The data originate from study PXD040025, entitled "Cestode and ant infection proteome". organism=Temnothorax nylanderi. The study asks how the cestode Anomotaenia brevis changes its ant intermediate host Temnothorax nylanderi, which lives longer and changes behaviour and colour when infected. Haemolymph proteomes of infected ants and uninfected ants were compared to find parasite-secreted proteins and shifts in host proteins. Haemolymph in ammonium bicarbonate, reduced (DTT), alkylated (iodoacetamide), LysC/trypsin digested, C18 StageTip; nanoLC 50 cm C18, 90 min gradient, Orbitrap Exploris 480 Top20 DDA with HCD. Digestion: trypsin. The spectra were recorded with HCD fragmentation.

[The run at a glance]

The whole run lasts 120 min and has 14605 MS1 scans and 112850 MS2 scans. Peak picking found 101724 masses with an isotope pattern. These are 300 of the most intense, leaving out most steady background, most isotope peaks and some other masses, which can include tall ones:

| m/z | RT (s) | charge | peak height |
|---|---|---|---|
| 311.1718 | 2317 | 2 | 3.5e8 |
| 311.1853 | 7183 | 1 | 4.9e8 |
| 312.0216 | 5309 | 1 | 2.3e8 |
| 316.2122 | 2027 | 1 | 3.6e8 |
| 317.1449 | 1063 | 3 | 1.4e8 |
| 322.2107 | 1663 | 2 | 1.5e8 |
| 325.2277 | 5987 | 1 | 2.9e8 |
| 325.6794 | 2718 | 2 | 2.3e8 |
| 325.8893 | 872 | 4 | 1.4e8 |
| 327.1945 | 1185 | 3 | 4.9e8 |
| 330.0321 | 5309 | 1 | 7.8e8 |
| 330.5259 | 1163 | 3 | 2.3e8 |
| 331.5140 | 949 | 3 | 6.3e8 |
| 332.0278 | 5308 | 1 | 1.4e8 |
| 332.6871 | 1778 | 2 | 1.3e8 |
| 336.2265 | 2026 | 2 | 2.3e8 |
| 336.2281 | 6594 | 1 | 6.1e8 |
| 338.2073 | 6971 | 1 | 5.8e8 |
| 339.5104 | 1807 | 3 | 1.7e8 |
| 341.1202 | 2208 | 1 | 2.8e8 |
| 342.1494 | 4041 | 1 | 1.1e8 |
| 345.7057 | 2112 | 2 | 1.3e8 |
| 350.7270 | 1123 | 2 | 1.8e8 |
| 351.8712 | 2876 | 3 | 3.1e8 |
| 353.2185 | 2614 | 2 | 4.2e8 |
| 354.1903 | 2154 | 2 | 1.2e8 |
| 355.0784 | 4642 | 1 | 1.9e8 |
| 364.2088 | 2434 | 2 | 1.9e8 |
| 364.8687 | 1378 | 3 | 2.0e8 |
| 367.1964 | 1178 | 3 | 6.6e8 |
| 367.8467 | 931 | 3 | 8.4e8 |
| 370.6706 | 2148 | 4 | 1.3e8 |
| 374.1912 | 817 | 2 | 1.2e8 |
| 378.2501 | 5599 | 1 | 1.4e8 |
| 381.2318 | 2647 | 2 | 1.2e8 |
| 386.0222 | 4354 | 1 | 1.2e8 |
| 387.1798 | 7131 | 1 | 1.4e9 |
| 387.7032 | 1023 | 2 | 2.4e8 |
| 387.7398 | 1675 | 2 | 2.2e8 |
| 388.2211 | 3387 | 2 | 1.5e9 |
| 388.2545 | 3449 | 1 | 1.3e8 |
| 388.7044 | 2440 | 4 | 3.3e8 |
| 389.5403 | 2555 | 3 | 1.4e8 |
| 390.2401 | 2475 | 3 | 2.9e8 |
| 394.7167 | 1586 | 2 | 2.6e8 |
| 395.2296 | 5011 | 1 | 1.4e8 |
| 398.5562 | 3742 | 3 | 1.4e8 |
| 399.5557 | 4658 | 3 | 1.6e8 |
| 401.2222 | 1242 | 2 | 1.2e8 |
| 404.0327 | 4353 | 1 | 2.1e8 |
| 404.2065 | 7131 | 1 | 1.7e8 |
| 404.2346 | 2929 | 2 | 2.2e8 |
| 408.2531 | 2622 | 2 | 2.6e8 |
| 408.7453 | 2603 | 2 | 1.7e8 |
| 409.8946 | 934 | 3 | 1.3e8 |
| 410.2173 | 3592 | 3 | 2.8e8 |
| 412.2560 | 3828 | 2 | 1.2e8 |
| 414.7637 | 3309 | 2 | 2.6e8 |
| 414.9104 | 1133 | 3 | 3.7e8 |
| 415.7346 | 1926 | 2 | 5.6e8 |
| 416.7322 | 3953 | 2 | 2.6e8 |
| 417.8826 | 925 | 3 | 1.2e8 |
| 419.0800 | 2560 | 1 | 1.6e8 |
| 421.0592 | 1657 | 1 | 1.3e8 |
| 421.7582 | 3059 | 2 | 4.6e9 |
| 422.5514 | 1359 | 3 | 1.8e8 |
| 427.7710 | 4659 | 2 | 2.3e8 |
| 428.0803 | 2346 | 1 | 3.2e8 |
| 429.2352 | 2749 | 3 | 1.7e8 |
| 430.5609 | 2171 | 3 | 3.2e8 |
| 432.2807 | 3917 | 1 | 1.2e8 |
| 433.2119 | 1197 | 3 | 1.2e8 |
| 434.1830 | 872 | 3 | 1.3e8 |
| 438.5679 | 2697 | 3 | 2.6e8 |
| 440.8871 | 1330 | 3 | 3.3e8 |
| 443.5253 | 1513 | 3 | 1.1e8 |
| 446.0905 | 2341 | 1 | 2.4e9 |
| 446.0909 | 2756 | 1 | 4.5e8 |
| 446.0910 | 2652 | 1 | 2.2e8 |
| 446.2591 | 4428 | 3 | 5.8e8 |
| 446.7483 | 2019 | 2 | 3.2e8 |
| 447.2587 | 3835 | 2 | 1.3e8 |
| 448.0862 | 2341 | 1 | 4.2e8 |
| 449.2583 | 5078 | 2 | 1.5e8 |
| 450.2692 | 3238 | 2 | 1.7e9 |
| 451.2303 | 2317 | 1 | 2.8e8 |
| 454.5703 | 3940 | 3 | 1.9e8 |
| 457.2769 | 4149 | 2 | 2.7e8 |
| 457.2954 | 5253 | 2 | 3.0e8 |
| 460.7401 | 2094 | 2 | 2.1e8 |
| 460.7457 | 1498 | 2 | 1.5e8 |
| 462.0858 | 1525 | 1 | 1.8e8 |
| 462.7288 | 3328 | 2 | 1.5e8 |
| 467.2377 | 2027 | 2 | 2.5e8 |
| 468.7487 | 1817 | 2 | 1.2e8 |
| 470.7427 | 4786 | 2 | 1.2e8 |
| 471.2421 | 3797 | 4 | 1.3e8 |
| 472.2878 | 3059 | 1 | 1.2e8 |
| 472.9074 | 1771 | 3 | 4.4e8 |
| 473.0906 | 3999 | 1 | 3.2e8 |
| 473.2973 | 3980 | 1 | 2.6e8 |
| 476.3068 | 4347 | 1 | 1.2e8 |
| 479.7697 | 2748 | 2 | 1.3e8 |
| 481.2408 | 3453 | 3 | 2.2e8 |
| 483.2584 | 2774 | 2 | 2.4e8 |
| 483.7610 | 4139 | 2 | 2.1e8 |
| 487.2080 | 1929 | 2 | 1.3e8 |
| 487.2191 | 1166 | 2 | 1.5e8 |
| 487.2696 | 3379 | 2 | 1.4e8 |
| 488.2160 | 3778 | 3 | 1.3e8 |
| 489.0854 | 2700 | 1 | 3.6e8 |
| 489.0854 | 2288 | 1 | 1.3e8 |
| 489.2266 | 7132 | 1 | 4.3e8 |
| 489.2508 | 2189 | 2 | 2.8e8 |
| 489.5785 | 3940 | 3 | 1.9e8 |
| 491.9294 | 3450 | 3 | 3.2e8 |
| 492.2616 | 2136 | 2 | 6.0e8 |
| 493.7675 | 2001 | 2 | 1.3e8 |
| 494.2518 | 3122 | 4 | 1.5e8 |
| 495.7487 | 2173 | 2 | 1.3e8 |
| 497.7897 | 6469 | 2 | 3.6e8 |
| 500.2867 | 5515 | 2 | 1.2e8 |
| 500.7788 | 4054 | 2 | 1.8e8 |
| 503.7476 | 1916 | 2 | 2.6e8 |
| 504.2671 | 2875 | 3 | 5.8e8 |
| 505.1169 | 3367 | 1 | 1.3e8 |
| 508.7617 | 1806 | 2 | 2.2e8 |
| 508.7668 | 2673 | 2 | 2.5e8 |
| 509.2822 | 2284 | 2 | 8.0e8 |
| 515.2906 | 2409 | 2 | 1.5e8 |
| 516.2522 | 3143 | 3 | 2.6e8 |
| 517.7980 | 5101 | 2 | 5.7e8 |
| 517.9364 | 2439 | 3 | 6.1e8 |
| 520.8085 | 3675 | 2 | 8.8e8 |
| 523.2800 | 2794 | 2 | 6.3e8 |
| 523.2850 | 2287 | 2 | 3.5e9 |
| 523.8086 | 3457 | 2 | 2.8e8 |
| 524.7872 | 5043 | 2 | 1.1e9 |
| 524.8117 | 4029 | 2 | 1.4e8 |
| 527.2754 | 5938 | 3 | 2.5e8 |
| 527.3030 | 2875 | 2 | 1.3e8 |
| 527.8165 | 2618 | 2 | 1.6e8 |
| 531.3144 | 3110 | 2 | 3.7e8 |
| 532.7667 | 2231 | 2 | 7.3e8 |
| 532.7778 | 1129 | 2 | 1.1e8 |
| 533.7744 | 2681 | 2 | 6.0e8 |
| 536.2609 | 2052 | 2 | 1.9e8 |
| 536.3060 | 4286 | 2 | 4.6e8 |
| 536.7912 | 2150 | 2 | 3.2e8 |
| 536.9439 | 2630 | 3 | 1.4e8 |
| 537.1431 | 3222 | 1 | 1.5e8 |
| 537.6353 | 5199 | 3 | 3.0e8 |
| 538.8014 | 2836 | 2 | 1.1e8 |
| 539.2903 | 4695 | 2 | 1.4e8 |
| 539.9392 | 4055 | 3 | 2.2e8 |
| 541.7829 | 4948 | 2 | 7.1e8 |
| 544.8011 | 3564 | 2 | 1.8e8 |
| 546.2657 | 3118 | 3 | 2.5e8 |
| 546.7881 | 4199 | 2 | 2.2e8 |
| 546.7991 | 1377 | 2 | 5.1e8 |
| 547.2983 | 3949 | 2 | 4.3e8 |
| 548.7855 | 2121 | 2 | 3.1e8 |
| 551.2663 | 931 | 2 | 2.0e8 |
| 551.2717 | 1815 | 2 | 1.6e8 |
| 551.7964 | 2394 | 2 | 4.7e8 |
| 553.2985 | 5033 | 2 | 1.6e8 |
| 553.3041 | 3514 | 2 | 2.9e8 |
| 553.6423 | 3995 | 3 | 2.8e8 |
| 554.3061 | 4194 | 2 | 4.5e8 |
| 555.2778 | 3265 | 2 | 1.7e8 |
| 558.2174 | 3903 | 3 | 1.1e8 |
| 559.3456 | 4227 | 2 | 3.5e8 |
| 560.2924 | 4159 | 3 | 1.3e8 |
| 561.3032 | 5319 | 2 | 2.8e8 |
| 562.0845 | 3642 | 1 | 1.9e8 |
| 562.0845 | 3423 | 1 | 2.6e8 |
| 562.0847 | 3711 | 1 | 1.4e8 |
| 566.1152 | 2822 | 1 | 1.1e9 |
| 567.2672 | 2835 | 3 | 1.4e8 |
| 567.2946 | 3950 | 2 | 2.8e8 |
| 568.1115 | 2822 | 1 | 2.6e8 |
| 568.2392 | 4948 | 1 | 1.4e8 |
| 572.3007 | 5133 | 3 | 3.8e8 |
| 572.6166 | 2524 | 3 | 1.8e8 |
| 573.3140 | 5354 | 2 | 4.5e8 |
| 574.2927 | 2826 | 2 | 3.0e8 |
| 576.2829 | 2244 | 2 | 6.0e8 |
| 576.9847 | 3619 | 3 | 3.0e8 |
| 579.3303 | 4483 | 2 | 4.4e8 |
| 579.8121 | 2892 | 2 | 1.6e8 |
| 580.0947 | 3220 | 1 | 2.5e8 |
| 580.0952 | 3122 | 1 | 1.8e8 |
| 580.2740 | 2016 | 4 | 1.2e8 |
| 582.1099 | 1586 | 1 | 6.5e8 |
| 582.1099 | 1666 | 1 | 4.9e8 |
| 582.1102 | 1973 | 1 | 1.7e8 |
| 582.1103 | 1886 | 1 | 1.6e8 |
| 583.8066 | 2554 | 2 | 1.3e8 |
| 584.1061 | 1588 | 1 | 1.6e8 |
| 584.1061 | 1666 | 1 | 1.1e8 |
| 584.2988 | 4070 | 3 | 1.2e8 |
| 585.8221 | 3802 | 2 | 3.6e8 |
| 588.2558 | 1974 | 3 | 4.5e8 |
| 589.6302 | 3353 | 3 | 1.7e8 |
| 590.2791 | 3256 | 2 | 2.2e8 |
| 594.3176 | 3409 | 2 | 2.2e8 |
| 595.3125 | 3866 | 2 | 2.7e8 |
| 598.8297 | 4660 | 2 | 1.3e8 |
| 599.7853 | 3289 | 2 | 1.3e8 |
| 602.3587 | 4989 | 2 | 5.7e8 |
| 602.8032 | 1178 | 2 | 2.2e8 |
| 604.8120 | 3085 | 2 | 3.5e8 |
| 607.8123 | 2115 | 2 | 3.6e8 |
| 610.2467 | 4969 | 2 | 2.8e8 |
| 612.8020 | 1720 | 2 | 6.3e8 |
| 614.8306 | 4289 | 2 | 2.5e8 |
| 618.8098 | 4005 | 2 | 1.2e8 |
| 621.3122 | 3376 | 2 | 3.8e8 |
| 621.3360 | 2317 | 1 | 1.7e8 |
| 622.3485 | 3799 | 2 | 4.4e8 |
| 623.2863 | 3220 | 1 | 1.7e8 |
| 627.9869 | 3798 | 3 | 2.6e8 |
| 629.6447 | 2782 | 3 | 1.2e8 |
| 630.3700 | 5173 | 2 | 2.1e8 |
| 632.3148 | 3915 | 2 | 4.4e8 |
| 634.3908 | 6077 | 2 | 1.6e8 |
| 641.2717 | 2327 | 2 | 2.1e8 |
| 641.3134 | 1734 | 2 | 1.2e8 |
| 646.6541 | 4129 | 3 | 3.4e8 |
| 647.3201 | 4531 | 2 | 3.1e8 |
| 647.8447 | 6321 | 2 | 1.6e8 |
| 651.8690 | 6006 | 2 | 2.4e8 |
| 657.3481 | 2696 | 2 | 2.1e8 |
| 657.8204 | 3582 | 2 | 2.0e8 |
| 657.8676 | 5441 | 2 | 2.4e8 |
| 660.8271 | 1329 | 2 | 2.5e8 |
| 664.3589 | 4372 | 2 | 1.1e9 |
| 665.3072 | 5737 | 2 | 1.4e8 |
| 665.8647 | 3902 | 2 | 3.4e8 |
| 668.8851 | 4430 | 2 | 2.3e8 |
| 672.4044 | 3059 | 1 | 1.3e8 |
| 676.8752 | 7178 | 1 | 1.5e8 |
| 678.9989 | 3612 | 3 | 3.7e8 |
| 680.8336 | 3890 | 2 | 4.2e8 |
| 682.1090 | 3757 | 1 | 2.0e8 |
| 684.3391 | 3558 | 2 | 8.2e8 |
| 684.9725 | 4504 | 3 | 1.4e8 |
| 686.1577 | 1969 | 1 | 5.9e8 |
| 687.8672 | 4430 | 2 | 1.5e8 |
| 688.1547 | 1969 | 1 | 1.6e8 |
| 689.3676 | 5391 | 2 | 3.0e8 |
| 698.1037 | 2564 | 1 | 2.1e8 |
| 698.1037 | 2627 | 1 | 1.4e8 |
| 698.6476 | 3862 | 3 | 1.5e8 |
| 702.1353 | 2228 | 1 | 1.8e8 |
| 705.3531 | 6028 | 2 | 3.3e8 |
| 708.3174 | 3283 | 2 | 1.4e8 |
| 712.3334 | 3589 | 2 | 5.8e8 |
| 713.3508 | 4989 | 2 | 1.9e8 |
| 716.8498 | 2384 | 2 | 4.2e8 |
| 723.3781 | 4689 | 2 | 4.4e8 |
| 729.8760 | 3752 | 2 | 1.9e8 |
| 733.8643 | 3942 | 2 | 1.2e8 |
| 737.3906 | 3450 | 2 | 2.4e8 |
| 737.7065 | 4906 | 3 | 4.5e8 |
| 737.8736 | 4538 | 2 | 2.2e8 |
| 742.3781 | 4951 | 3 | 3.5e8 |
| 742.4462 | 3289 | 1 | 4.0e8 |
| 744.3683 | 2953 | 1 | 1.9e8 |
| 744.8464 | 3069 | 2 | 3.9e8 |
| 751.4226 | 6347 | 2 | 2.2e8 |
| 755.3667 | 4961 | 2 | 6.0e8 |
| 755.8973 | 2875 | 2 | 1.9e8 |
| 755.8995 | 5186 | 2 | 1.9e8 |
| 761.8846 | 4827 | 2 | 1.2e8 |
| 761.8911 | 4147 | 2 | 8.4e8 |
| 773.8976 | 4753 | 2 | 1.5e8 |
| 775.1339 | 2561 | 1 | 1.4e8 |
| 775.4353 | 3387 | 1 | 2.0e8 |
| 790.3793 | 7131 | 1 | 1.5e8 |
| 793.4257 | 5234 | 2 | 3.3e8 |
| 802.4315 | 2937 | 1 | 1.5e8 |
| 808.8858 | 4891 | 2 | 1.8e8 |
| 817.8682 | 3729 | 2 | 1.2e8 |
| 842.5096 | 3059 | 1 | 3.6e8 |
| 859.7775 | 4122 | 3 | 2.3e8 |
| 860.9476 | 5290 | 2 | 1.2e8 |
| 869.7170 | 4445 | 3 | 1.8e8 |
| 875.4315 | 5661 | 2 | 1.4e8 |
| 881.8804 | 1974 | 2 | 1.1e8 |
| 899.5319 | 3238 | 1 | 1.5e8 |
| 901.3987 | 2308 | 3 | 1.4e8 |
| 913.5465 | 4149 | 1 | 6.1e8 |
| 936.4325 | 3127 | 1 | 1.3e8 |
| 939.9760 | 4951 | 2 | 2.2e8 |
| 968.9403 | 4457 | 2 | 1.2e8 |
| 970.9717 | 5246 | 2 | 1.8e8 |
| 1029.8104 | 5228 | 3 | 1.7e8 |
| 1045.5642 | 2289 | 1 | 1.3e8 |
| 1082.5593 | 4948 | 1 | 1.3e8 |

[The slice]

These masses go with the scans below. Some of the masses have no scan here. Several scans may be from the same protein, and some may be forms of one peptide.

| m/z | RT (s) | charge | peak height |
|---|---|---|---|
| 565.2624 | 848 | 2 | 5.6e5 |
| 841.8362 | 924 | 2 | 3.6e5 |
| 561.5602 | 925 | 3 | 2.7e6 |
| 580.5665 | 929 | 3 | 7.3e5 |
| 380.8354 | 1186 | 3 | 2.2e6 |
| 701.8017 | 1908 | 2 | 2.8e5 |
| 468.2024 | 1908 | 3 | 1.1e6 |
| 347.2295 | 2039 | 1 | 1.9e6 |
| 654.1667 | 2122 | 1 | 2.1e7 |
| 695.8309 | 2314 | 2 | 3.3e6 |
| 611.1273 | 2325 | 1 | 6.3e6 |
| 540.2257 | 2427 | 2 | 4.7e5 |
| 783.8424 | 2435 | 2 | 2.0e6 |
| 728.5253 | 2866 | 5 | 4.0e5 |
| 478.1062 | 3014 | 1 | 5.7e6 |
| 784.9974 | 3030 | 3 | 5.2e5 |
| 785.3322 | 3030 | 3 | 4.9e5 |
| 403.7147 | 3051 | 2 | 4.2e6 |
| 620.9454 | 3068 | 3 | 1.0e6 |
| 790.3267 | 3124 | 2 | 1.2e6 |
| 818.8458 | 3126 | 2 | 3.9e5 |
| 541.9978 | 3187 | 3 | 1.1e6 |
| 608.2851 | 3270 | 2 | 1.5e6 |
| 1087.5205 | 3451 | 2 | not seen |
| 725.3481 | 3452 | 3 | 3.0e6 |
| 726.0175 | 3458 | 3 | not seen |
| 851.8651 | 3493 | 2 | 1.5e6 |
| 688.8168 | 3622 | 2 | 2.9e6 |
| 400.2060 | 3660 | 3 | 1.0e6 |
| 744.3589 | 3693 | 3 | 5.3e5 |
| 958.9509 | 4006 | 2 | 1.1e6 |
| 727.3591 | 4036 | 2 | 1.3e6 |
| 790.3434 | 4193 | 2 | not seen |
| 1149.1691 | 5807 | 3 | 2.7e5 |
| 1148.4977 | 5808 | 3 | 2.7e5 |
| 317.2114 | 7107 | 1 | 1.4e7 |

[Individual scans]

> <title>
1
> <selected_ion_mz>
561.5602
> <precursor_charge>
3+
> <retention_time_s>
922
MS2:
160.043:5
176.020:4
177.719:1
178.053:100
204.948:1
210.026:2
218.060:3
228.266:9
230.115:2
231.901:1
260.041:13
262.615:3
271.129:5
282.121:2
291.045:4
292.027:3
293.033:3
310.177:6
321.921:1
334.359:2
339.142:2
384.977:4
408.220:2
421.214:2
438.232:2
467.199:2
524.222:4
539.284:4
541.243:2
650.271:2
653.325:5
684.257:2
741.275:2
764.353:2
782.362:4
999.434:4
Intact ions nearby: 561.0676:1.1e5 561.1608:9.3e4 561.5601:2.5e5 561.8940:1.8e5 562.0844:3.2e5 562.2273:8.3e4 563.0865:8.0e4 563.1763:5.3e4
Ion assignments: y2 310.177; y3 438.232; y4 539.284; y5 653.325; y6 782.362; y8 999.434; b3 282.121; b4 339.142; b5 467.199; b6 524.222; b6++ 262.615; b7 684.257; b8 741.275; y3-NH3 421.214; y6-H2O 764.353
What it could be:
#1 GSHGQGC[+57.0215]GC[+57.0215]ENTQYK (firm, 99%)
From: Papilin isoform X1 (LOC112468935, A0A6J1RH68, Temnothorax curvispinosus)

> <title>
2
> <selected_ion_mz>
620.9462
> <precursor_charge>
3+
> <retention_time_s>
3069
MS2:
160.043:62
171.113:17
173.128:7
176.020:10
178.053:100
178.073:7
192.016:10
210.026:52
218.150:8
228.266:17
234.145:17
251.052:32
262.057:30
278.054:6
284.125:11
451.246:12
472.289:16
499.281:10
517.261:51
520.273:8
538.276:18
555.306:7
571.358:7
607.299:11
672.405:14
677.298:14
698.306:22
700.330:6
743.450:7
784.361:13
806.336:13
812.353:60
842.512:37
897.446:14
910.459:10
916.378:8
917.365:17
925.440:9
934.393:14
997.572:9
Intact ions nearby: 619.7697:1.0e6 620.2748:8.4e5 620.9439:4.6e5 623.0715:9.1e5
Ion assignments: y2 234.145; y5 517.261; y6 677.298; y7 806.336; y8 934.393; b3 451.246; b4 538.276; b5 698.306; b6 812.353; b7 925.440; y8-H2O 916.378; y8-NH3 917.365; b4-H2O 520.273; a6 784.361; a7 897.446; int. PGE 284.125
What it could be:
#1 RFFSC[+57.0215]NIQEC[+57.0215]PGESK as its M+2 isotope (firm, 99%)
From: Papilin isoform X1 (LOC112468935, A0A6J1RH68, Temnothorax curvispinosus)

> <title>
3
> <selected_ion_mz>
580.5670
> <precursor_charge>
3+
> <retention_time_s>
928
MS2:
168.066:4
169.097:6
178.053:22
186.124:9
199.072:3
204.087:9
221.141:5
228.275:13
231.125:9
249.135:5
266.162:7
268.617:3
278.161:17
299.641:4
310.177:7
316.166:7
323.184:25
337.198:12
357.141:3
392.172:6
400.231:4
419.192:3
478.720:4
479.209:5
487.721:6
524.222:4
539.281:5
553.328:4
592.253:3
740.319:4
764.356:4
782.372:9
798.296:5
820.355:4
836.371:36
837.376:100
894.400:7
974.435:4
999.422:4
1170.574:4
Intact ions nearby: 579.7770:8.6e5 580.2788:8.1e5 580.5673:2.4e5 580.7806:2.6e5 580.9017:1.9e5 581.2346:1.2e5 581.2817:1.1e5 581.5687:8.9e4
Ion assignments: y2 310.177; y4 539.281; y6 782.372; y8 999.422; b5 524.222; b8 798.296; y6-H2O 764.356
What it could be:
#1 [+57.0215]-GSHGQGC[+57.0215]GC[+57.0215]ENTQYK (speculative, 25%)
#2 GSH[+57.0215]GQGC[+57.0215]GC[+57.0215]ENTQYK (speculative, 10%)
Positional isomers that this scan does not fully resolve.
From: Papilin isoform X1 (LOC112468935, A0A6J1RH68, Temnothorax curvispinosus), if the peptide is right

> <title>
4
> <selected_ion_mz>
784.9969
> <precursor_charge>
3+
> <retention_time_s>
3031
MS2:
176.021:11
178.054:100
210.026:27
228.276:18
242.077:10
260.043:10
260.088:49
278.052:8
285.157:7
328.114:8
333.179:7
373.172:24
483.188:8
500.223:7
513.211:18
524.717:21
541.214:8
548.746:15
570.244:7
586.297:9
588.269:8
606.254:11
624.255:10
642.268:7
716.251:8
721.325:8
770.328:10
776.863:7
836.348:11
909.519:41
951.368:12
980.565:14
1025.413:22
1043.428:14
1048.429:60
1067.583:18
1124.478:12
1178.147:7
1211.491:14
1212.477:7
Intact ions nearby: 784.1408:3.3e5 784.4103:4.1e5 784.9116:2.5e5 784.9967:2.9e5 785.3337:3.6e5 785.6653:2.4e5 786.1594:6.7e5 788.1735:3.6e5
Ion assignments: y3 333.179; y6 721.325; y7 836.348; y8 951.368; y9 1048.429; y9++ 524.717; y10 1211.491; y10++ 606.254; b5 541.214; b6 642.268; b7 770.328; b10 1043.428; b6-H2O 624.255; b10-H2O 1025.413; b10-H2O++ 513.211; b11-H2O 1124.478; int. PDD 328.114; int. DGTV 373.172
What it could be:
#1 TAHC[+57.0215]ATQDGTVYPDDLC[+57.0215]DADK (firm, 99%)
From: Papilin isoform X1 (LOC112468935, A0A6J1RH68, Temnothorax curvispinosus)

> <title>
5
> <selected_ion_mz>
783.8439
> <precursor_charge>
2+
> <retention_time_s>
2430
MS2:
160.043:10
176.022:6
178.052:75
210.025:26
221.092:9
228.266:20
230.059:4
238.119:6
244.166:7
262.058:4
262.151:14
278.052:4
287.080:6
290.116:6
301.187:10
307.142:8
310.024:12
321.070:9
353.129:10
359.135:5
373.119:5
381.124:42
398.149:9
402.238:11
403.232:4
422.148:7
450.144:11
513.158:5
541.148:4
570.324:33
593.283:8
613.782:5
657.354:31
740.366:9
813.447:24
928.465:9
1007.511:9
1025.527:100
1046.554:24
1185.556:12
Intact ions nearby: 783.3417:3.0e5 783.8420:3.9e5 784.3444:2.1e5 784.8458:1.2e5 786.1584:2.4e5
Ion assignments: y2 244.166; y3 301.187; y4 402.238; y6 570.324; y7 657.354; y9 813.447; y10 928.465; y11 1025.527; y12 1185.556; y12++ 593.283; b2 221.092; b3 381.124; b4 541.148; y11-H2O 1007.511; a3 353.129; a4 513.158; int. C[+57.0215]C[+57.0215] 321.070; int. C[+57.0215]PD 373.119
What it could be:
#1 YGC[+57.0215]C[+57.0215]PDGVSPATGPK as its M+1 isotope (firm, 99%)
From: Papilin isoform X1 (LOC112468935, A0A6J1RH68, Temnothorax curvispinosus)

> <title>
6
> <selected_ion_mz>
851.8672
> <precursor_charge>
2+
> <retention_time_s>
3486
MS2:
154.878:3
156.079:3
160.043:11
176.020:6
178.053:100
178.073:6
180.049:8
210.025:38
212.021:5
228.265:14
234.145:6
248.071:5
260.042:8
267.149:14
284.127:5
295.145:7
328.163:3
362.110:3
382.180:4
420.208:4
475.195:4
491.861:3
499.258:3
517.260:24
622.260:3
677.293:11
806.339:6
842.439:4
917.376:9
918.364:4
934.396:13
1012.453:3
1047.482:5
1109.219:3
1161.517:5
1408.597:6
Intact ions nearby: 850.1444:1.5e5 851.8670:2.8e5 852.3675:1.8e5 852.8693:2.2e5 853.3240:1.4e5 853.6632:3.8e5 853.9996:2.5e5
Ion assignments: y2 234.145; y4 420.208; y5 517.260; y6 677.293; y7 806.339; y8 934.396; y9 1047.482; y10 1161.517; y12 1408.597; b2 295.145; b3 382.180; y5-H2O 499.258; y8-NH3 917.376; a2 267.149; int. PGE 284.127; int. SC[+57.0215]NI 475.195
What it could be:
#1 FFSC[+57.0215]NIQEC[+57.0215]PGESK (firm, 99%)
From: Papilin isoform X1 (LOC112468935, A0A6J1RH68, Temnothorax curvispinosus)

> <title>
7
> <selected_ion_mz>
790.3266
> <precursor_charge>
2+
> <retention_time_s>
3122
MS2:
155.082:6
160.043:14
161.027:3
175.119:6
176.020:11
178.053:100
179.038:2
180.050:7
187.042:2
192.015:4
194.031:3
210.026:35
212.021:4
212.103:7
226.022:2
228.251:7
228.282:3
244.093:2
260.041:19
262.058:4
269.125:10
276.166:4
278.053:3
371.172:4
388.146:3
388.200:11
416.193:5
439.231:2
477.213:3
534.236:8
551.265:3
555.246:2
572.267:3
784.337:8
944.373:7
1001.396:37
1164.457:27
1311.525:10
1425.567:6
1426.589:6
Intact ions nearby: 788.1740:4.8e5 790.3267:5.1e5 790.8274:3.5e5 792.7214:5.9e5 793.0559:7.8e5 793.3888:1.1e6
Ion assignments: y1 175.119; y2 276.166; y3 439.231; y6 784.337; y7 944.373; y8 1001.396; y9 1164.457; y10 1311.525; y11 1425.567; b2 155.082; b3 269.125; b4 416.193; a4 388.200
What it could be:
#1 GPNFYGC[+57.0215]GC[+57.0215]QYTR (firm, 99%)
From: Papilin isoform X1 (LOC112468935, A0A6J1RH68, Temnothorax curvispinosus)

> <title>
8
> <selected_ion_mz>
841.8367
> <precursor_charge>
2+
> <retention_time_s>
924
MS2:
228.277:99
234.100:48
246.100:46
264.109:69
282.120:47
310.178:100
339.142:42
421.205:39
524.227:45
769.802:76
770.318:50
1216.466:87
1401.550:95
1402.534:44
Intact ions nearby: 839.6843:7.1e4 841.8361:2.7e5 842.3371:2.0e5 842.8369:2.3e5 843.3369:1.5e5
Same neutral mass as scan 1, in a different charge state and at about the same time. Shared peaks include scan 1's b3, b4, b6 and y2.
Ion assignments: y2 310.178; y10 1216.466; y12 1401.550; y13++ 769.802; b3 282.120; b4 339.142; b6 524.227; y3-NH3 421.205; b3-H2O 264.109
What it could be:
#1 GSHGQGC[+57.0215]GC[+57.0215]ENTQYK (good, 90%)
From: Papilin isoform X1 (LOC112468935, A0A6J1RH68, Temnothorax curvispinosus)

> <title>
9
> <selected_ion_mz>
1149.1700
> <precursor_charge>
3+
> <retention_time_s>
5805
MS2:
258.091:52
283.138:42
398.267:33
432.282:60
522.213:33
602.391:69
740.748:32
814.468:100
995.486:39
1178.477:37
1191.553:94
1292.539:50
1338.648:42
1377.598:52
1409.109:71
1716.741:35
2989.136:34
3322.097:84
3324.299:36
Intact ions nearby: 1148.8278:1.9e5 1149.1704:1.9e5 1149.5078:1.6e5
Ion assignments: y4 432.282; y6 602.391; y8 814.468; y11 1191.553; b12 1292.539; int. PAN 283.138
What it could be:
#1 FTPANGPNFEGC[+57.0215]PC[+57.0215]YTYQFGC[+57.0215]C[+57.0215]PDGITIAK as its M+3 isotope (tentative, 60%)
From: Papilin isoform X1 (LOC112468935, A0A6J1RH68, Temnothorax curvispinosus), if the peptide is right

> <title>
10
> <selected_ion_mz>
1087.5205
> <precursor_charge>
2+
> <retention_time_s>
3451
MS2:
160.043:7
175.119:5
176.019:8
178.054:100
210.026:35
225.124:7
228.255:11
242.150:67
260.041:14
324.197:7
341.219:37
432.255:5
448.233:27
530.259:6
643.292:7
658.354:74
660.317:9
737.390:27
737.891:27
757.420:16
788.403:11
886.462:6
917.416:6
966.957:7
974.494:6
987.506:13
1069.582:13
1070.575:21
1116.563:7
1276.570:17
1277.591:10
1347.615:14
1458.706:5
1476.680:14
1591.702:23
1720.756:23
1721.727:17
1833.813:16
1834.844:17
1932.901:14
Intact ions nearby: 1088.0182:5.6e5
Ion assignments: y3 432.255; y5 658.354; y6 757.420; y7 886.462; y8 987.506; y9 1116.563; y10 1276.570; y11 1347.615; y12 1476.680; y13 1591.702; y14 1720.756; y15 1833.813; y15++ 917.416; y16 1932.901; y16++ 966.957; b2 242.150; b3 341.219; b2-NH3 225.124; b3-NH3 324.197
What it could be:
#1 IQVLEDEAC[+57.0215]ETEVPEREK (firm, 99%)
From: Papilin isoform X1 (LOC112468935, A0A6J1RH68, Temnothorax curvispinosus)

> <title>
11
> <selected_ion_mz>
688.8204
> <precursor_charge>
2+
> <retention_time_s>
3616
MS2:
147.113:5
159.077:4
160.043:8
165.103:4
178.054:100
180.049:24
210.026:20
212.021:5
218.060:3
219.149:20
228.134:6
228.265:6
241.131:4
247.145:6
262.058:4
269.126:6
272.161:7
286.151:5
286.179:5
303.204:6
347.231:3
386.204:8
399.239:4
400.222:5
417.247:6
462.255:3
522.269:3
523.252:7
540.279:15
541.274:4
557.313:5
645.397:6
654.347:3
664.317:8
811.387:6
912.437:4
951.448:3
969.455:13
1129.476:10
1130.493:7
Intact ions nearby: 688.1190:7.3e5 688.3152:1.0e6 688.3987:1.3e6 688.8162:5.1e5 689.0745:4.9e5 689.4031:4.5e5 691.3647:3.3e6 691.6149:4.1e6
Ion assignments: y1 147.113; y3 347.231; y4 462.255; y6 664.317; y7 811.387; y8 912.437; y9 969.455; y10 1129.476; b2 247.145; y9-H2O 951.448; a2 219.149
What it could be:
#1 VFC[+57.0215]GTFSDDTVK as its M+1 isotope (good, 90%)
From: Papilin isoform X1 (LOC112468935, A0A6J1RH68, Temnothorax curvispinosus)

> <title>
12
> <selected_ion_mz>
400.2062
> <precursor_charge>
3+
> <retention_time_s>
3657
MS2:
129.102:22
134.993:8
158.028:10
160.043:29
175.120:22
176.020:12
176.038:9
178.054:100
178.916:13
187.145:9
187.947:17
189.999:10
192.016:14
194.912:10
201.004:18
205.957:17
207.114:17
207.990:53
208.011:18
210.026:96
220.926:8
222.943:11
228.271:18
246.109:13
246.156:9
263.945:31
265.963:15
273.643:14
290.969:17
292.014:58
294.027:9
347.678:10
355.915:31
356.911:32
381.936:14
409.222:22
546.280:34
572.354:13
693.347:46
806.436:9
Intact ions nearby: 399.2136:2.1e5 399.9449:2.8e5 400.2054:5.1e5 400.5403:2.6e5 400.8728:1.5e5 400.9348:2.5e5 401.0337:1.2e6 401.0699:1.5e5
Ion assignments: y1 175.120; y2 246.156; y3 409.222; y4 546.280; y4++ 273.643; y5 693.347; y6 806.436; a2 207.114
What it could be:
#1 FSGTIFHYAR (firm, 99%)
From: Papilin isoform X1 (LOC112468935, A0A6J1RH68, Temnothorax curvispinosus)

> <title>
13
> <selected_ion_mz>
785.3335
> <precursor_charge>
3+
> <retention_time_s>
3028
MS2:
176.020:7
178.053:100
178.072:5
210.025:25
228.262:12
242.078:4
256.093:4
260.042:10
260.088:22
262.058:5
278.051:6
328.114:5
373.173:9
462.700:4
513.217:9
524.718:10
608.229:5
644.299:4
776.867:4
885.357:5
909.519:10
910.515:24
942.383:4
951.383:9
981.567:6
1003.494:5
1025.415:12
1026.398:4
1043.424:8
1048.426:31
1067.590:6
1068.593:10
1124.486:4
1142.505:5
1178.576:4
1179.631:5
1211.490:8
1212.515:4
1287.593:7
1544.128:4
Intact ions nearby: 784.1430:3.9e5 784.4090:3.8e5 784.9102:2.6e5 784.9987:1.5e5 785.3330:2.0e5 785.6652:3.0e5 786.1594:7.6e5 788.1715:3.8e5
Ion assignments: y5 608.229; y8 951.383; y9 1048.426; y9++ 524.718; y10 1211.490; b8 885.357; b9 942.383; b10 1043.424; b11 1142.505; b10-H2O 1025.415; b10-NH3 1026.398; b10-H2O++ 513.217; b11-H2O 1124.486; int. PDD 328.114; int. DGTV 373.173
What it could be:
#1 TAHC[+57.0215]ATQDGTVYPDDLC[+57.0215]DADK as its M+1 isotope (good, 90%)
From: Papilin isoform X1 (LOC112468935, A0A6J1RH68, Temnothorax curvispinosus)

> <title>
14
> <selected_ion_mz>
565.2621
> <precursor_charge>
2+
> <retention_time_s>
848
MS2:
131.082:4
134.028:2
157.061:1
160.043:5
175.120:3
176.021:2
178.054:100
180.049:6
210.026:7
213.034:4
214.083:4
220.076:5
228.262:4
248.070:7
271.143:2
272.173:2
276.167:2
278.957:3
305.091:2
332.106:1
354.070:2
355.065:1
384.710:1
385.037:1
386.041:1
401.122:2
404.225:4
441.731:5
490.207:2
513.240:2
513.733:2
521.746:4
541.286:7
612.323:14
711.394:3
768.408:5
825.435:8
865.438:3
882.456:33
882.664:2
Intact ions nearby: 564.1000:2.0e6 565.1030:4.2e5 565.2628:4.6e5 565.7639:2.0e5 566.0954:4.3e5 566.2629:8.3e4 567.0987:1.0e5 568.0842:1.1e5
Ion assignments: y1 175.120; y2 276.167; y3 404.225; y4 541.286; y5 612.323; y6 711.394; y7 768.408; y7++ 384.710; y8 825.435; y9 882.456; y9++ 441.731; y10++ 521.746; b2 248.070; b3 305.091; b5-H2O 401.122; a2 220.076; int. GGGV 271.143
What it could be:
#1 SC[+57.0215]GGGVAHQTR (firm, 99%)
From: Papilin isoform X1 (LOC112468935, A0A6J1RH68, Temnothorax curvispinosus)

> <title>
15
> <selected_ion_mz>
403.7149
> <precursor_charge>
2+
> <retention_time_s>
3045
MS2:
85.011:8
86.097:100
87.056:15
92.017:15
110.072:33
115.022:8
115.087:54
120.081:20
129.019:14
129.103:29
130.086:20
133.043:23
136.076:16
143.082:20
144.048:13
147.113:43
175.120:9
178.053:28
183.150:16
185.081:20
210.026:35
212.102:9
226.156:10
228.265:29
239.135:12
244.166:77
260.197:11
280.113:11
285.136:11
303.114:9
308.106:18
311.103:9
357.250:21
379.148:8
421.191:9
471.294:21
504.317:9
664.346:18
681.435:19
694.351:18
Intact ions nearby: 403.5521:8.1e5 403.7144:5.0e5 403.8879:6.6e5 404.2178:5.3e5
Ion assignments: y1 147.113; y2 244.166; y3 357.250; y4 504.317; y5 664.346; b2 143.082; b3 303.114; y1-H2O 129.103; y1-NH3 130.086; y2-H2O 226.156; a2 115.087; int. C[+57.0215]F-CO 280.113; int. C[+57.0215]F 308.106; int. C[+57.0215]FL 421.191; imm. L/I 86.097; imm. F 120.081; imm. C(cam) 133.043
What it could be:
#1 AAC[+57.0215]FLPK (firm, 99%)
From: Papilin isoform X1 (LOC112468935, A0A6J1RH68, Temnothorax curvispinosus)

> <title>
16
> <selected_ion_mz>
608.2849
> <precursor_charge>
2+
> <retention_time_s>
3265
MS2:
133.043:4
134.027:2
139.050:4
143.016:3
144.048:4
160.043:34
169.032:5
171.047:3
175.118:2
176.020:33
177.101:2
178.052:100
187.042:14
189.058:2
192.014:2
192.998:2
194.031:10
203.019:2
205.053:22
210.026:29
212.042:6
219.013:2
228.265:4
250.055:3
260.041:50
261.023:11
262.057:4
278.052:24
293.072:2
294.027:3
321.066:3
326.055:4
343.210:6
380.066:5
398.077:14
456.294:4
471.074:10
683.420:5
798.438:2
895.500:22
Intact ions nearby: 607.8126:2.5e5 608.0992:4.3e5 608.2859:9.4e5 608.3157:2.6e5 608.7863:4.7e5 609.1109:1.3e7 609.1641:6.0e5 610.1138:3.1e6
Ion assignments: y1 175.118; y3 343.210; y4 456.294; y6 683.420; y7 798.438; y8 895.500; b2 321.066; a1 133.043; a2 293.072
What it could be:
#1 C[+57.0215]C[+57.0215]PDNILPAR (good, 90%)
From: Papilin isoform X1 (LOC112468935, A0A6J1RH68, Temnothorax curvispinosus)

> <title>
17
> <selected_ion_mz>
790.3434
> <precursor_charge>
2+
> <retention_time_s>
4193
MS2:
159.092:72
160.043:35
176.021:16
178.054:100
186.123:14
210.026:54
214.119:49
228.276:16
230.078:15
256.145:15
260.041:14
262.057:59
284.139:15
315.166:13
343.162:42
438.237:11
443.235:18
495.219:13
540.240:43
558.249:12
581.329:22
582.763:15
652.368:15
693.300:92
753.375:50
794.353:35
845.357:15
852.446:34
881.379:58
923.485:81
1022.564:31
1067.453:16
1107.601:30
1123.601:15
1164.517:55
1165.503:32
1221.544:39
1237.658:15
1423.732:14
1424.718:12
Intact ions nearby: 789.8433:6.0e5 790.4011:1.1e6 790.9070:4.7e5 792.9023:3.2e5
Ion assignments: y6 693.300; y7 794.353; y8 881.379; y9 1067.453; y10 1164.517; y10++ 582.763; y11 1221.544; imm. W 159.092
What it could be:
#1 GNWGPWSTPSSC[+57.0215]SR as its M+1 isotope (good, 90%)
From: Papilin isoform X1 (LOC112468935, A0A6J1RH68, Temnothorax curvispinosus)

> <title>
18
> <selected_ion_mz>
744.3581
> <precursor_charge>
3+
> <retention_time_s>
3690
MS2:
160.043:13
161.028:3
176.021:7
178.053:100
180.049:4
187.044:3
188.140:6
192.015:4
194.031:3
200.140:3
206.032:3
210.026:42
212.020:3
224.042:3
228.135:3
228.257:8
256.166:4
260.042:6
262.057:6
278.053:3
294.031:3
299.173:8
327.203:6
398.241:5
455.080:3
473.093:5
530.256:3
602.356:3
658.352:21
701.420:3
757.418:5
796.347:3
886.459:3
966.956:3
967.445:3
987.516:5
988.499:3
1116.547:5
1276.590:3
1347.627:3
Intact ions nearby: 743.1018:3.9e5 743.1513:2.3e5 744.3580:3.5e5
Against scan 10, the neutral mass is about 57.03 Da heavier. Recurring here: scan 10's y5, y6, y7, y8, y9, y10, y11 and y16++. Shifted by that mass: that scan's b2 to 299.173, b3 to 398.241.
Ion assignments: y5 658.352; y6 757.418; y7 886.459; y8 987.516; y9 1116.547; y10 1276.590; y11 1347.627; y13++ 796.347; y16++ 966.956; b2 299.173; b3 398.241
What it could be:
#1 [+57.0215]-IQVLEDEAC[+57.0215]ETEVPEREK (fair, 70%)
From: Papilin isoform X1 (LOC112468935, A0A6J1RH68, Temnothorax curvispinosus), if the peptide is right

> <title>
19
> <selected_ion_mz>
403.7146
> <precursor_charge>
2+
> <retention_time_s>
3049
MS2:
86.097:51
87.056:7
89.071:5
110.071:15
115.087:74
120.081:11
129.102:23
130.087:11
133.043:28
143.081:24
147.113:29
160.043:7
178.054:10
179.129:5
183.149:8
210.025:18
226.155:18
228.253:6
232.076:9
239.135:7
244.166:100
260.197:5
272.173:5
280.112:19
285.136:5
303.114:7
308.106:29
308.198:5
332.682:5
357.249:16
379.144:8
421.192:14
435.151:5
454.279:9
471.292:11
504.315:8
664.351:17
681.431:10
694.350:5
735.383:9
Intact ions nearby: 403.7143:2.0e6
Same precursor as scan 15 and at about the same time. Shared peaks include scan 15's b2, b3, y1, y2, y3, y4 and y5.
Ion assignments: y1 147.113; y2 244.166; y3 357.249; y4 504.315; y5 664.351; y5++ 332.682; y6 735.383; b2 143.081; b3 303.114; y1-H2O 129.102; y1-NH3 130.087; y2-H2O 226.155; a2 115.087; int. AC[+57.0215] 232.076; int. C[+57.0215]F-CO 280.112; int. C[+57.0215]F 308.106; int. AC[+57.0215]F 379.144; int. C[+57.0215]FL 421.192; imm. L/I 86.097; imm. F 120.081; imm. C(cam) 133.043
What it could be:
#1 AAC[+57.0215]FLPK (firm, 99%)
From: Papilin isoform X1 (LOC112468935, A0A6J1RH68, Temnothorax curvispinosus)

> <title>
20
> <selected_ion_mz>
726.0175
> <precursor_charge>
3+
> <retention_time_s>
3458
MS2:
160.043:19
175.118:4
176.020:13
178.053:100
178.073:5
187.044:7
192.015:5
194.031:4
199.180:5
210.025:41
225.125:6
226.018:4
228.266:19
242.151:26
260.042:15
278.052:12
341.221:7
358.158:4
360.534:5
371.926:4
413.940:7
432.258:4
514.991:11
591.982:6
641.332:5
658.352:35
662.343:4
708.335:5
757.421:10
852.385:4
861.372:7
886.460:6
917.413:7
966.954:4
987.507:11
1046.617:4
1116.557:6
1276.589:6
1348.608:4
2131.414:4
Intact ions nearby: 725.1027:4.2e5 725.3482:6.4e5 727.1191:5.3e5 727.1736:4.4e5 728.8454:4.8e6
Ion assignments: y3 432.258; y5 658.352; y6 757.421; y7 886.460; y8 987.507; y9 1116.557; y10 1276.589; y15++ 917.413; y16++ 966.954; b2 242.151; b3 341.221; y5-NH3 641.332; b2-NH3 225.125
What it could be:
#1 IQVLEDEAC[+57.0215]ETEVPEREK as its M+2 isotope (firm, 99%)
From: Papilin isoform X1 (LOC112468935, A0A6J1RH68, Temnothorax curvispinosus)

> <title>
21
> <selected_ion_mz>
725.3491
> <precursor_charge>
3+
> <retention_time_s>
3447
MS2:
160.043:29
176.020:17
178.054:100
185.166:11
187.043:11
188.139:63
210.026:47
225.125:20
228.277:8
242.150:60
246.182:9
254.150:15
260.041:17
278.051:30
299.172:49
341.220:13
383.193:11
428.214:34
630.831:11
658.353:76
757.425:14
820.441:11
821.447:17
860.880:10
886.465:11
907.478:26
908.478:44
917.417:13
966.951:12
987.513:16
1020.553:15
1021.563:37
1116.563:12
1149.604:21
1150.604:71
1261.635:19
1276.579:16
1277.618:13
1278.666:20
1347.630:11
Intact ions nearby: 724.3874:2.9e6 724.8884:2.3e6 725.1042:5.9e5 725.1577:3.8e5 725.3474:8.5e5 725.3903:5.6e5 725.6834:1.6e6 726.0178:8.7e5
Same neutral mass as scan 10, at another charge and at about the same time. The peaks in common include that scan's y6, y7, y8, y9, y10, y11, y15++ and y16++.
Ion assignments: y5 658.353; y6 757.425; y7 886.465; y8 987.513; y9 1116.563; y10 1276.579; y11 1347.630; y14++ 860.880; y15++ 917.417; y16++ 966.951; b2 242.150; b3 341.220; b2-NH3 225.125
What it could be:
#1 IQVLEDEAC[+57.0215]ETEVPEREK (firm, 99%)
From: Papilin isoform X1 (LOC112468935, A0A6J1RH68, Temnothorax curvispinosus)

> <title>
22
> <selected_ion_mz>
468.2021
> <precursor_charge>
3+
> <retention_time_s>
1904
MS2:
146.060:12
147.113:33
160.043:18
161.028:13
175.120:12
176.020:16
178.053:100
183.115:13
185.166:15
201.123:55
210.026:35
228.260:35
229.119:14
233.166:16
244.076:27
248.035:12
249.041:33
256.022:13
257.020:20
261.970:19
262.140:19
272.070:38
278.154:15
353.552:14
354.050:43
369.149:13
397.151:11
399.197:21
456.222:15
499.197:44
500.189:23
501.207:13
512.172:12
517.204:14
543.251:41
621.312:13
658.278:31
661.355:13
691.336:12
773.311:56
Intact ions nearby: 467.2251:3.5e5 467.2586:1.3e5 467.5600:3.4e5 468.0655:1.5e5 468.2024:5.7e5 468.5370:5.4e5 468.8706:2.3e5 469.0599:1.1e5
Ion assignments: y1 147.113; y2 262.140; y3 399.197; y4 456.222; y5 543.251; y6 658.278; y7 773.311; y9++ 501.207; b4 517.204; b2-NH3 272.070; b4-H2O 499.197; b4-NH3 500.189
What it could be:
#1 QC[+57.0215]LDIDDSGHDK (firm, 99%)
From: Papilin isoform X1 (LOC112468935, A0A6J1RH68, Temnothorax curvispinosus)

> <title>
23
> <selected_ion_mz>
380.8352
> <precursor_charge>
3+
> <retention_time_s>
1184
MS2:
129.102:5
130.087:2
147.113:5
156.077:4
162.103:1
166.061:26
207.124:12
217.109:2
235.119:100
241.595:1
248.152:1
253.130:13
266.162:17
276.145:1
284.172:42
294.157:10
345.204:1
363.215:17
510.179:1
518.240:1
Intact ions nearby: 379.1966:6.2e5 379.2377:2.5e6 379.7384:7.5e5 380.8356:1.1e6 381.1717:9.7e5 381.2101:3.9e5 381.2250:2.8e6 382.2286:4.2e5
Ion assignments: y1 147.113; y5 518.240; b4 510.179; y1-H2O 129.102; y1-NH3 130.087
What it could be:
#1 PC[+57.0215]DHIC[+57.0215]GPGK (fair, 75%)
From: Papilin isoform X1 (LOC112468935, A0A6J1RH68, Temnothorax curvispinosus), if the peptide is right

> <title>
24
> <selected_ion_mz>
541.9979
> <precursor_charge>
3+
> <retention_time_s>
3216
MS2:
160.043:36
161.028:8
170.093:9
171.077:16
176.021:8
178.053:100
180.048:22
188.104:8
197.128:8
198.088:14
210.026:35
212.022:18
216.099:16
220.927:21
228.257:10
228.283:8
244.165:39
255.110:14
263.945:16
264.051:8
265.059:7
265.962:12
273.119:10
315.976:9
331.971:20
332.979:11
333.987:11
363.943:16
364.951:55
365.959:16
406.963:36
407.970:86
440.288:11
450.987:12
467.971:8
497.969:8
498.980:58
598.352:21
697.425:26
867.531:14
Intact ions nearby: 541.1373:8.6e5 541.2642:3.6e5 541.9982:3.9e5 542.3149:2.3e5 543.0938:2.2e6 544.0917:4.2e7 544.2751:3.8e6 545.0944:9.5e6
Ion assignments: no assignments
What it could be: no reliable match

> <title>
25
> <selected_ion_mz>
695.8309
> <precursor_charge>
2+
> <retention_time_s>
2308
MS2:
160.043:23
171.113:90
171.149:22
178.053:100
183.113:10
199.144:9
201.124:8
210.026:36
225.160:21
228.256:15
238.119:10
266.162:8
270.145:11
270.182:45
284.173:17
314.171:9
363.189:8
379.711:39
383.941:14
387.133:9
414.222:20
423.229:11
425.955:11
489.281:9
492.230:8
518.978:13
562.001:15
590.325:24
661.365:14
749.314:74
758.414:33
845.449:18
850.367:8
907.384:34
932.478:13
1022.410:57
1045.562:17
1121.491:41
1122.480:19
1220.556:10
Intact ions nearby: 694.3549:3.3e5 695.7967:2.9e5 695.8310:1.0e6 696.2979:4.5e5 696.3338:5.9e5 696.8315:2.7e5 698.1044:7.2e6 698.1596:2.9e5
Ion assignments: y3 363.189; y4 492.230; y6 749.314; y7 850.367; y8 907.384; y9 1022.410; y10 1121.491; y11 1220.556; b2 171.113; b3 270.182; int. VVD 314.171; int. PC[+57.0215]E 387.133
What it could be:
#1 VAVVDGTPC[+57.0215]ESEK (firm, 99%)
From: Papilin isoform X1 (LOC112468935, A0A6J1RH68, Temnothorax curvispinosus)

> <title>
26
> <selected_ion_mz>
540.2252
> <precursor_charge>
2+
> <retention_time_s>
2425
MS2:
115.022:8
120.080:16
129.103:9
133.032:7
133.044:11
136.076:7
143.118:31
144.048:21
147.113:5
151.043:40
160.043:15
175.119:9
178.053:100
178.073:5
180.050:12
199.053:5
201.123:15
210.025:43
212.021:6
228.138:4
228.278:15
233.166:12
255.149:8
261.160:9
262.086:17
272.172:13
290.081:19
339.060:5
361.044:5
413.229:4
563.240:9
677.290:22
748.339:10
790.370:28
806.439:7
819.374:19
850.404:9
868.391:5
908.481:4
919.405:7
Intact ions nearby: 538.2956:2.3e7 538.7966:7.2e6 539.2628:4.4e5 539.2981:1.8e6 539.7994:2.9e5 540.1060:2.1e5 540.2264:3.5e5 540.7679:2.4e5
Ion assignments: y1 175.119; y2 272.172; y4 563.240; y5 677.290; y6 790.370; y7 919.405; b2 290.081; y2-NH3 255.149; a1 133.044; a2 262.086
What it could be:
#1 C[+57.0215]ELNC[+57.0215]MPR (firm, 99%)
From: Papilin isoform X1 (LOC112468935, A0A6J1RH68, Temnothorax curvispinosus)

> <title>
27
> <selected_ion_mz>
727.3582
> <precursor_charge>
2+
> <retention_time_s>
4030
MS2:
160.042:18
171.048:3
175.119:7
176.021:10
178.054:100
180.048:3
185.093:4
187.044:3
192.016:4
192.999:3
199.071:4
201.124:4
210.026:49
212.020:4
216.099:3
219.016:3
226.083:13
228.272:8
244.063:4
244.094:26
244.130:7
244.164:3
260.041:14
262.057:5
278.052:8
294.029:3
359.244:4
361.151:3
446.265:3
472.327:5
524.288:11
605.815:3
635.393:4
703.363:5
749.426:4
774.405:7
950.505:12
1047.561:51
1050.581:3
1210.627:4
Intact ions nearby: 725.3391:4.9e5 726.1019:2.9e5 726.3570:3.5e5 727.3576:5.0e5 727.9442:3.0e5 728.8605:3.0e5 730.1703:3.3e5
Ion assignments: y1 175.119; y3 359.244; y4 472.327; y5 635.393; y6 749.426; y8 950.505; y9 1047.561; y9++ 524.288; y10 1210.627; y10++ 605.815; b2 244.094; b2-H2O 226.083; a2 216.099
What it could be:
#1 ENYPSNNYLAIR (firm, 99%)
From: Papilin isoform X1 (LOC112468935, A0A6J1RH68, Temnothorax curvispinosus)

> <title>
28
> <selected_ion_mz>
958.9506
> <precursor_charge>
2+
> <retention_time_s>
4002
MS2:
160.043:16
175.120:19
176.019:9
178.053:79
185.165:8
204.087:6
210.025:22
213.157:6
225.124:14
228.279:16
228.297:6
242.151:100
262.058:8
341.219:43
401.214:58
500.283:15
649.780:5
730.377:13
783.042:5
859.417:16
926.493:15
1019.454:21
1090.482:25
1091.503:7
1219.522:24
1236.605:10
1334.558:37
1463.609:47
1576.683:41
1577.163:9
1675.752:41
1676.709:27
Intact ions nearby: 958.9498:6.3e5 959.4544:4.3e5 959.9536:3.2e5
Against scan 21, this peptide measures about 257.14 Da lighter. The peaks in common include scan 21's b2 and b3. Shifted by that mass: scan 21's y5 to 401.214 (y3 here), y6 to 500.283 (y4 here), y8 to 730.377 (y6 here), y9 to 859.417 (y7 here), y10 to 1019.454 (y8 here).
Ion assignments: y1 175.120; y3 401.214; y4 500.283; y6 730.377; y7 859.417; y8 1019.454; y9 1090.482; y10 1219.522; y11 1334.558; y12 1463.609; y13 1576.683; y14 1675.752; b2 242.151; b3 341.219; b2-NH3 225.124
What it could be:
#1 IQVLEDEAC[+57.0215]ETEVPER (firm, 99%)
From: Papilin isoform X1 (LOC112468935, A0A6J1RH68, Temnothorax curvispinosus)

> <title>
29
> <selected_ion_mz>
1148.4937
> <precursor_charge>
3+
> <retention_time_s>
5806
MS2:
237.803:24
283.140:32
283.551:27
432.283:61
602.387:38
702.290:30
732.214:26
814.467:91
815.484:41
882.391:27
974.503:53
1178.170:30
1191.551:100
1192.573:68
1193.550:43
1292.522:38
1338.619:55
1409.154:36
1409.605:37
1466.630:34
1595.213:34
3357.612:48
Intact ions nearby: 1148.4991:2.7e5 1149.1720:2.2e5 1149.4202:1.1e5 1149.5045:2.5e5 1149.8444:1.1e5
Ion assignments: y4 432.283; y6 602.387; y8 814.467; y9 974.503; y11 1191.551; y12 1338.619; int. PAN 283.140
What it could be:
#1 FTPANGPNFEGC[+57.0215]PC[+57.0215]YTYQFGC[+57.0215]C[+57.0215]PDGITIAK as its M+1 isotope (tentative, 45%)
#2 FTPAN[+0.9840]GPNFEGC[+57.0215]PC[+57.0215]YTYQFGC[+57.0215]C[+57.0215]PDGITIAK (speculative, 10%)
The 1 Da shift has two readings: isotope or deamidation.
From: Papilin isoform X1 (LOC112468935, A0A6J1RH68, Temnothorax curvispinosus), if the peptide is right

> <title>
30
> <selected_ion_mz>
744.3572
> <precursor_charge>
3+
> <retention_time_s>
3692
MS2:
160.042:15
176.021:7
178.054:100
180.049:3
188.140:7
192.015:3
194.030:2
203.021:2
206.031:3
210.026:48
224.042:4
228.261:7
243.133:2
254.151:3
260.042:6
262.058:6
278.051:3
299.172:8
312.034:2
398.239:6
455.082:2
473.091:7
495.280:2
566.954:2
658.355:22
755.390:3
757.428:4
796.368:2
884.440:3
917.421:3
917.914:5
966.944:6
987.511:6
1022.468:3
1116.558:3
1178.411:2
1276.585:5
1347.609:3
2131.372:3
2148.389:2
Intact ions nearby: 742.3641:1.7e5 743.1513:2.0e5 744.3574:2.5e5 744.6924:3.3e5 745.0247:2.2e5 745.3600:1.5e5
Relative to scan 10, this peptide measures about 57.02 Da heavier. Shared peaks include scan 10's y5, y6, y8, y9, y10, y11, y15++ and y16++. Shifted by that mass: scan 10's b2 to 299.172, b3 to 398.239.
Ion assignments: y5 658.355; y6 757.428; y8 987.511; y9 1116.558; y10 1276.585; y11 1347.609; y15++ 917.421; y16++ 966.944; b2 299.172; b3 398.239; b6 755.390; b7 884.440; y17-NH3++ 1022.468; y15++ isotope 917.914
What it could be:
#1 [+57.0215]-IQVLEDEAC[+57.0215]ETEVPEREK (fair, 70%)
From: Papilin isoform X1 (LOC112468935, A0A6J1RH68, Temnothorax curvispinosus), if the peptide is right

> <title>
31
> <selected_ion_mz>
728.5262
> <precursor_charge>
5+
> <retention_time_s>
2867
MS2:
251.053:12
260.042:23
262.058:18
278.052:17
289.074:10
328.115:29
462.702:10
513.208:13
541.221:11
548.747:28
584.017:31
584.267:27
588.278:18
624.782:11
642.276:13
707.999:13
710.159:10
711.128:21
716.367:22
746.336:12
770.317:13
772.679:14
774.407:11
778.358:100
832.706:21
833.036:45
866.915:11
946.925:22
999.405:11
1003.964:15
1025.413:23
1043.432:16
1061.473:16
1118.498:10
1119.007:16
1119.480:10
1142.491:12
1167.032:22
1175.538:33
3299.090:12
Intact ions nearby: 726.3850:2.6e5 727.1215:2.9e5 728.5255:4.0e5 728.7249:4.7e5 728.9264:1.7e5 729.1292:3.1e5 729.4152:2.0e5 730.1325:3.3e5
Ion assignments: y9 1175.538; y9++ 588.278; y11++ 716.367; y14++ 866.915; y15++ 946.925; y18++ 1118.498; y19++ 1167.032; y19+++ 778.358; y20+++ 832.706; b5 541.221; b6 642.276; b7 770.317; b10 1043.432; b11 1142.491; y8-NH3 1061.473; b10-H2O 1025.413; b10-H2O++ 513.208; int. PDD 328.115; y20+++ isotope 833.036; y18++ isotope 1119.007
What it could be:
#1 TAHC[+57.0215]ATQDGTVYPDDLC[+57.0215]DADKKPELERDC[+57.0215]EK as its M+1 isotope (good, 90%)
From: Papilin isoform X1 (LOC112468935, A0A6J1RH68, Temnothorax curvispinosus)

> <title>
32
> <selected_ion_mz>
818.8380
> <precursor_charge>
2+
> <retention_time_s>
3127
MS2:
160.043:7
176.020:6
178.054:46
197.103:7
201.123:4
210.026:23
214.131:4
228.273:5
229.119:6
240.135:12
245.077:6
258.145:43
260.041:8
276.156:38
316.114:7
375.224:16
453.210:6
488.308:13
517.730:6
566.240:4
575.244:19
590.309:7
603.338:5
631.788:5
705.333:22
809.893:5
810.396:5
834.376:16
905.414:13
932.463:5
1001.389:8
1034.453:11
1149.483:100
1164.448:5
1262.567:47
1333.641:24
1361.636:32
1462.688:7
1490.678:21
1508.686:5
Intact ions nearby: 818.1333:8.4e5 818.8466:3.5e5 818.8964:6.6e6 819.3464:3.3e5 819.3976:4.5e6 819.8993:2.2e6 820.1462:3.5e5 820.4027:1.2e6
Ion assignments: y8 1001.389; y9 1164.448
What it could be:
#1 [+57.0215]-GPNFYGC[+57.0215]GC[+57.0215]QYTR (speculative, 35%)
From: Papilin isoform X1 (LOC112468935, A0A6J1RH68, Temnothorax curvispinosus), if the peptide is right

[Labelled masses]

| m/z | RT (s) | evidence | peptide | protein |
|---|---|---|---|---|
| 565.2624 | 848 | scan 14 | SC[+57.0215]GGGVAHQTR | Papilin isoform X1 (A0A6J1RH68) |
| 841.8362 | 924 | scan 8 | GSHGQGC[+57.0215]GC[+57.0215]ENTQYK | Papilin isoform X1 (A0A6J1RH68) |
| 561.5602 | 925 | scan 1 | GSHGQGC[+57.0215]GC[+57.0215]ENTQYK | Papilin isoform X1 (A0A6J1RH68) |
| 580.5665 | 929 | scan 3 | [+57.0215]-GSHGQGC[+57.0215]GC[+57.0215]ENTQYK (only a guess) | Papilin isoform X1 (A0A6J1RH68), if the peptide is right |
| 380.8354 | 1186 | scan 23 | PC[+57.0215]DHIC[+57.0215]GPGK (uncertain) | Papilin isoform X1 (A0A6J1RH68), if the peptide is right |
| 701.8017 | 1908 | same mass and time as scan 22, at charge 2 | QC[+57.0215]LDIDDSGHDK | Papilin isoform X1 (A0A6J1RH68) |
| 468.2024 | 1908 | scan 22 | QC[+57.0215]LDIDDSGHDK | Papilin isoform X1 (A0A6J1RH68) |
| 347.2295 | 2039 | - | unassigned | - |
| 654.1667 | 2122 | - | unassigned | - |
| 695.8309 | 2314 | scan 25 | VAVVDGTPC[+57.0215]ESEK | Papilin isoform X1 (A0A6J1RH68) |
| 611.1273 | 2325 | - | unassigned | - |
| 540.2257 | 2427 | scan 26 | C[+57.0215]ELNC[+57.0215]MPR | Papilin isoform X1 (A0A6J1RH68) |
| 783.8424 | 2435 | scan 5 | YGC[+57.0215]C[+57.0215]PDGVSPATGPK as its M+1 isotope | Papilin isoform X1 (A0A6J1RH68) |
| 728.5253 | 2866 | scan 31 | TAHC[+57.0215]ATQDGTVYPDDLC[+57.0215]DADKKPELERDC[+57.0215]EK as its M+1 isotope | Papilin isoform X1 (A0A6J1RH68) |
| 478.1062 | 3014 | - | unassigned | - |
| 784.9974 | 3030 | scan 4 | TAHC[+57.0215]ATQDGTVYPDDLC[+57.0215]DADK | Papilin isoform X1 (A0A6J1RH68) |
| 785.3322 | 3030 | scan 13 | TAHC[+57.0215]ATQDGTVYPDDLC[+57.0215]DADK as its M+1 isotope | Papilin isoform X1 (A0A6J1RH68) |
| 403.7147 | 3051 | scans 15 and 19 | AAC[+57.0215]FLPK | Papilin isoform X1 (A0A6J1RH68) |
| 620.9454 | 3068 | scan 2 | RFFSC[+57.0215]NIQEC[+57.0215]PGESK as its M+2 isotope | Papilin isoform X1 (A0A6J1RH68) |
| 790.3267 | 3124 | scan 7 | GPNFYGC[+57.0215]GC[+57.0215]QYTR | Papilin isoform X1 (A0A6J1RH68) |
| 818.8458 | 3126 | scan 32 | [+57.0215]-GPNFYGC[+57.0215]GC[+57.0215]QYTR (only a guess) | Papilin isoform X1 (A0A6J1RH68), if the peptide is right |
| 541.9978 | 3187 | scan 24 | unassigned | - |
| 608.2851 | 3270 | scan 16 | C[+57.0215]C[+57.0215]PDNILPAR | Papilin isoform X1 (A0A6J1RH68) |
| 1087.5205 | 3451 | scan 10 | IQVLEDEAC[+57.0215]ETEVPEREK | Papilin isoform X1 (A0A6J1RH68) |
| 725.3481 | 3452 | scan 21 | IQVLEDEAC[+57.0215]ETEVPEREK | Papilin isoform X1 (A0A6J1RH68) |
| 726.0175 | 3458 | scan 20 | IQVLEDEAC[+57.0215]ETEVPEREK as its M+2 isotope | Papilin isoform X1 (A0A6J1RH68) |
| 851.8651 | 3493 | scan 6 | FFSC[+57.0215]NIQEC[+57.0215]PGESK | Papilin isoform X1 (A0A6J1RH68) |
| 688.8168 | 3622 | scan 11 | VFC[+57.0215]GTFSDDTVK as its M+1 isotope | Papilin isoform X1 (A0A6J1RH68) |
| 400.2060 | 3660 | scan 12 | FSGTIFHYAR | Papilin isoform X1 (A0A6J1RH68) |
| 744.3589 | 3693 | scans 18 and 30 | [+57.0215]-IQVLEDEAC[+57.0215]ETEVPEREK (uncertain) | Papilin isoform X1 (A0A6J1RH68), if the peptide is right |
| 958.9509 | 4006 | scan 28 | IQVLEDEAC[+57.0215]ETEVPER | Papilin isoform X1 (A0A6J1RH68) |
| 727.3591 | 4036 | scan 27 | ENYPSNNYLAIR | Papilin isoform X1 (A0A6J1RH68) |
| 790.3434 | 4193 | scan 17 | GNWGPWSTPSSC[+57.0215]SR as its M+1 isotope | Papilin isoform X1 (A0A6J1RH68) |
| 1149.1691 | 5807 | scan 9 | FTPANGPNFEGC[+57.0215]PC[+57.0215]YTYQFGC[+57.0215]C[+57.0215]PDGITIAK as its M+3 isotope (uncertain) | Papilin isoform X1 (A0A6J1RH68), if the peptide is right |
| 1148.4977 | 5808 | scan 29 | FTPANGPNFEGC[+57.0215]PC[+57.0215]YTYQFGC[+57.0215]C[+57.0215]PDGITIAK as its M+1 isotope (only a guess) | Papilin isoform X1 (A0A6J1RH68), if the peptide is right |
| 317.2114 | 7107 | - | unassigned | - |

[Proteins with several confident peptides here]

- Scans 1, 2, 4, 5, 6, 7, 8, 10, 11, 12, 13, 14, 15, 16, 17, 19, 20, 21, 22, 25, 26, 27, 28 and 31: 19 peptides of Papilin isoform X1 (LOC112468935, A0A6J1RH68, Temnothorax curvispinosus). These scans cover residues 61-97, 104-118, 150-157, 167-179, 249-260, 282-291, 499-516, 548-578, 607-618, 1254-1268, 1460-1482, 1545-1559 and 1669-1675 of its 2804 residues. Scans 3, 9, 18, 23, 29, 30 and 32 may belong here too.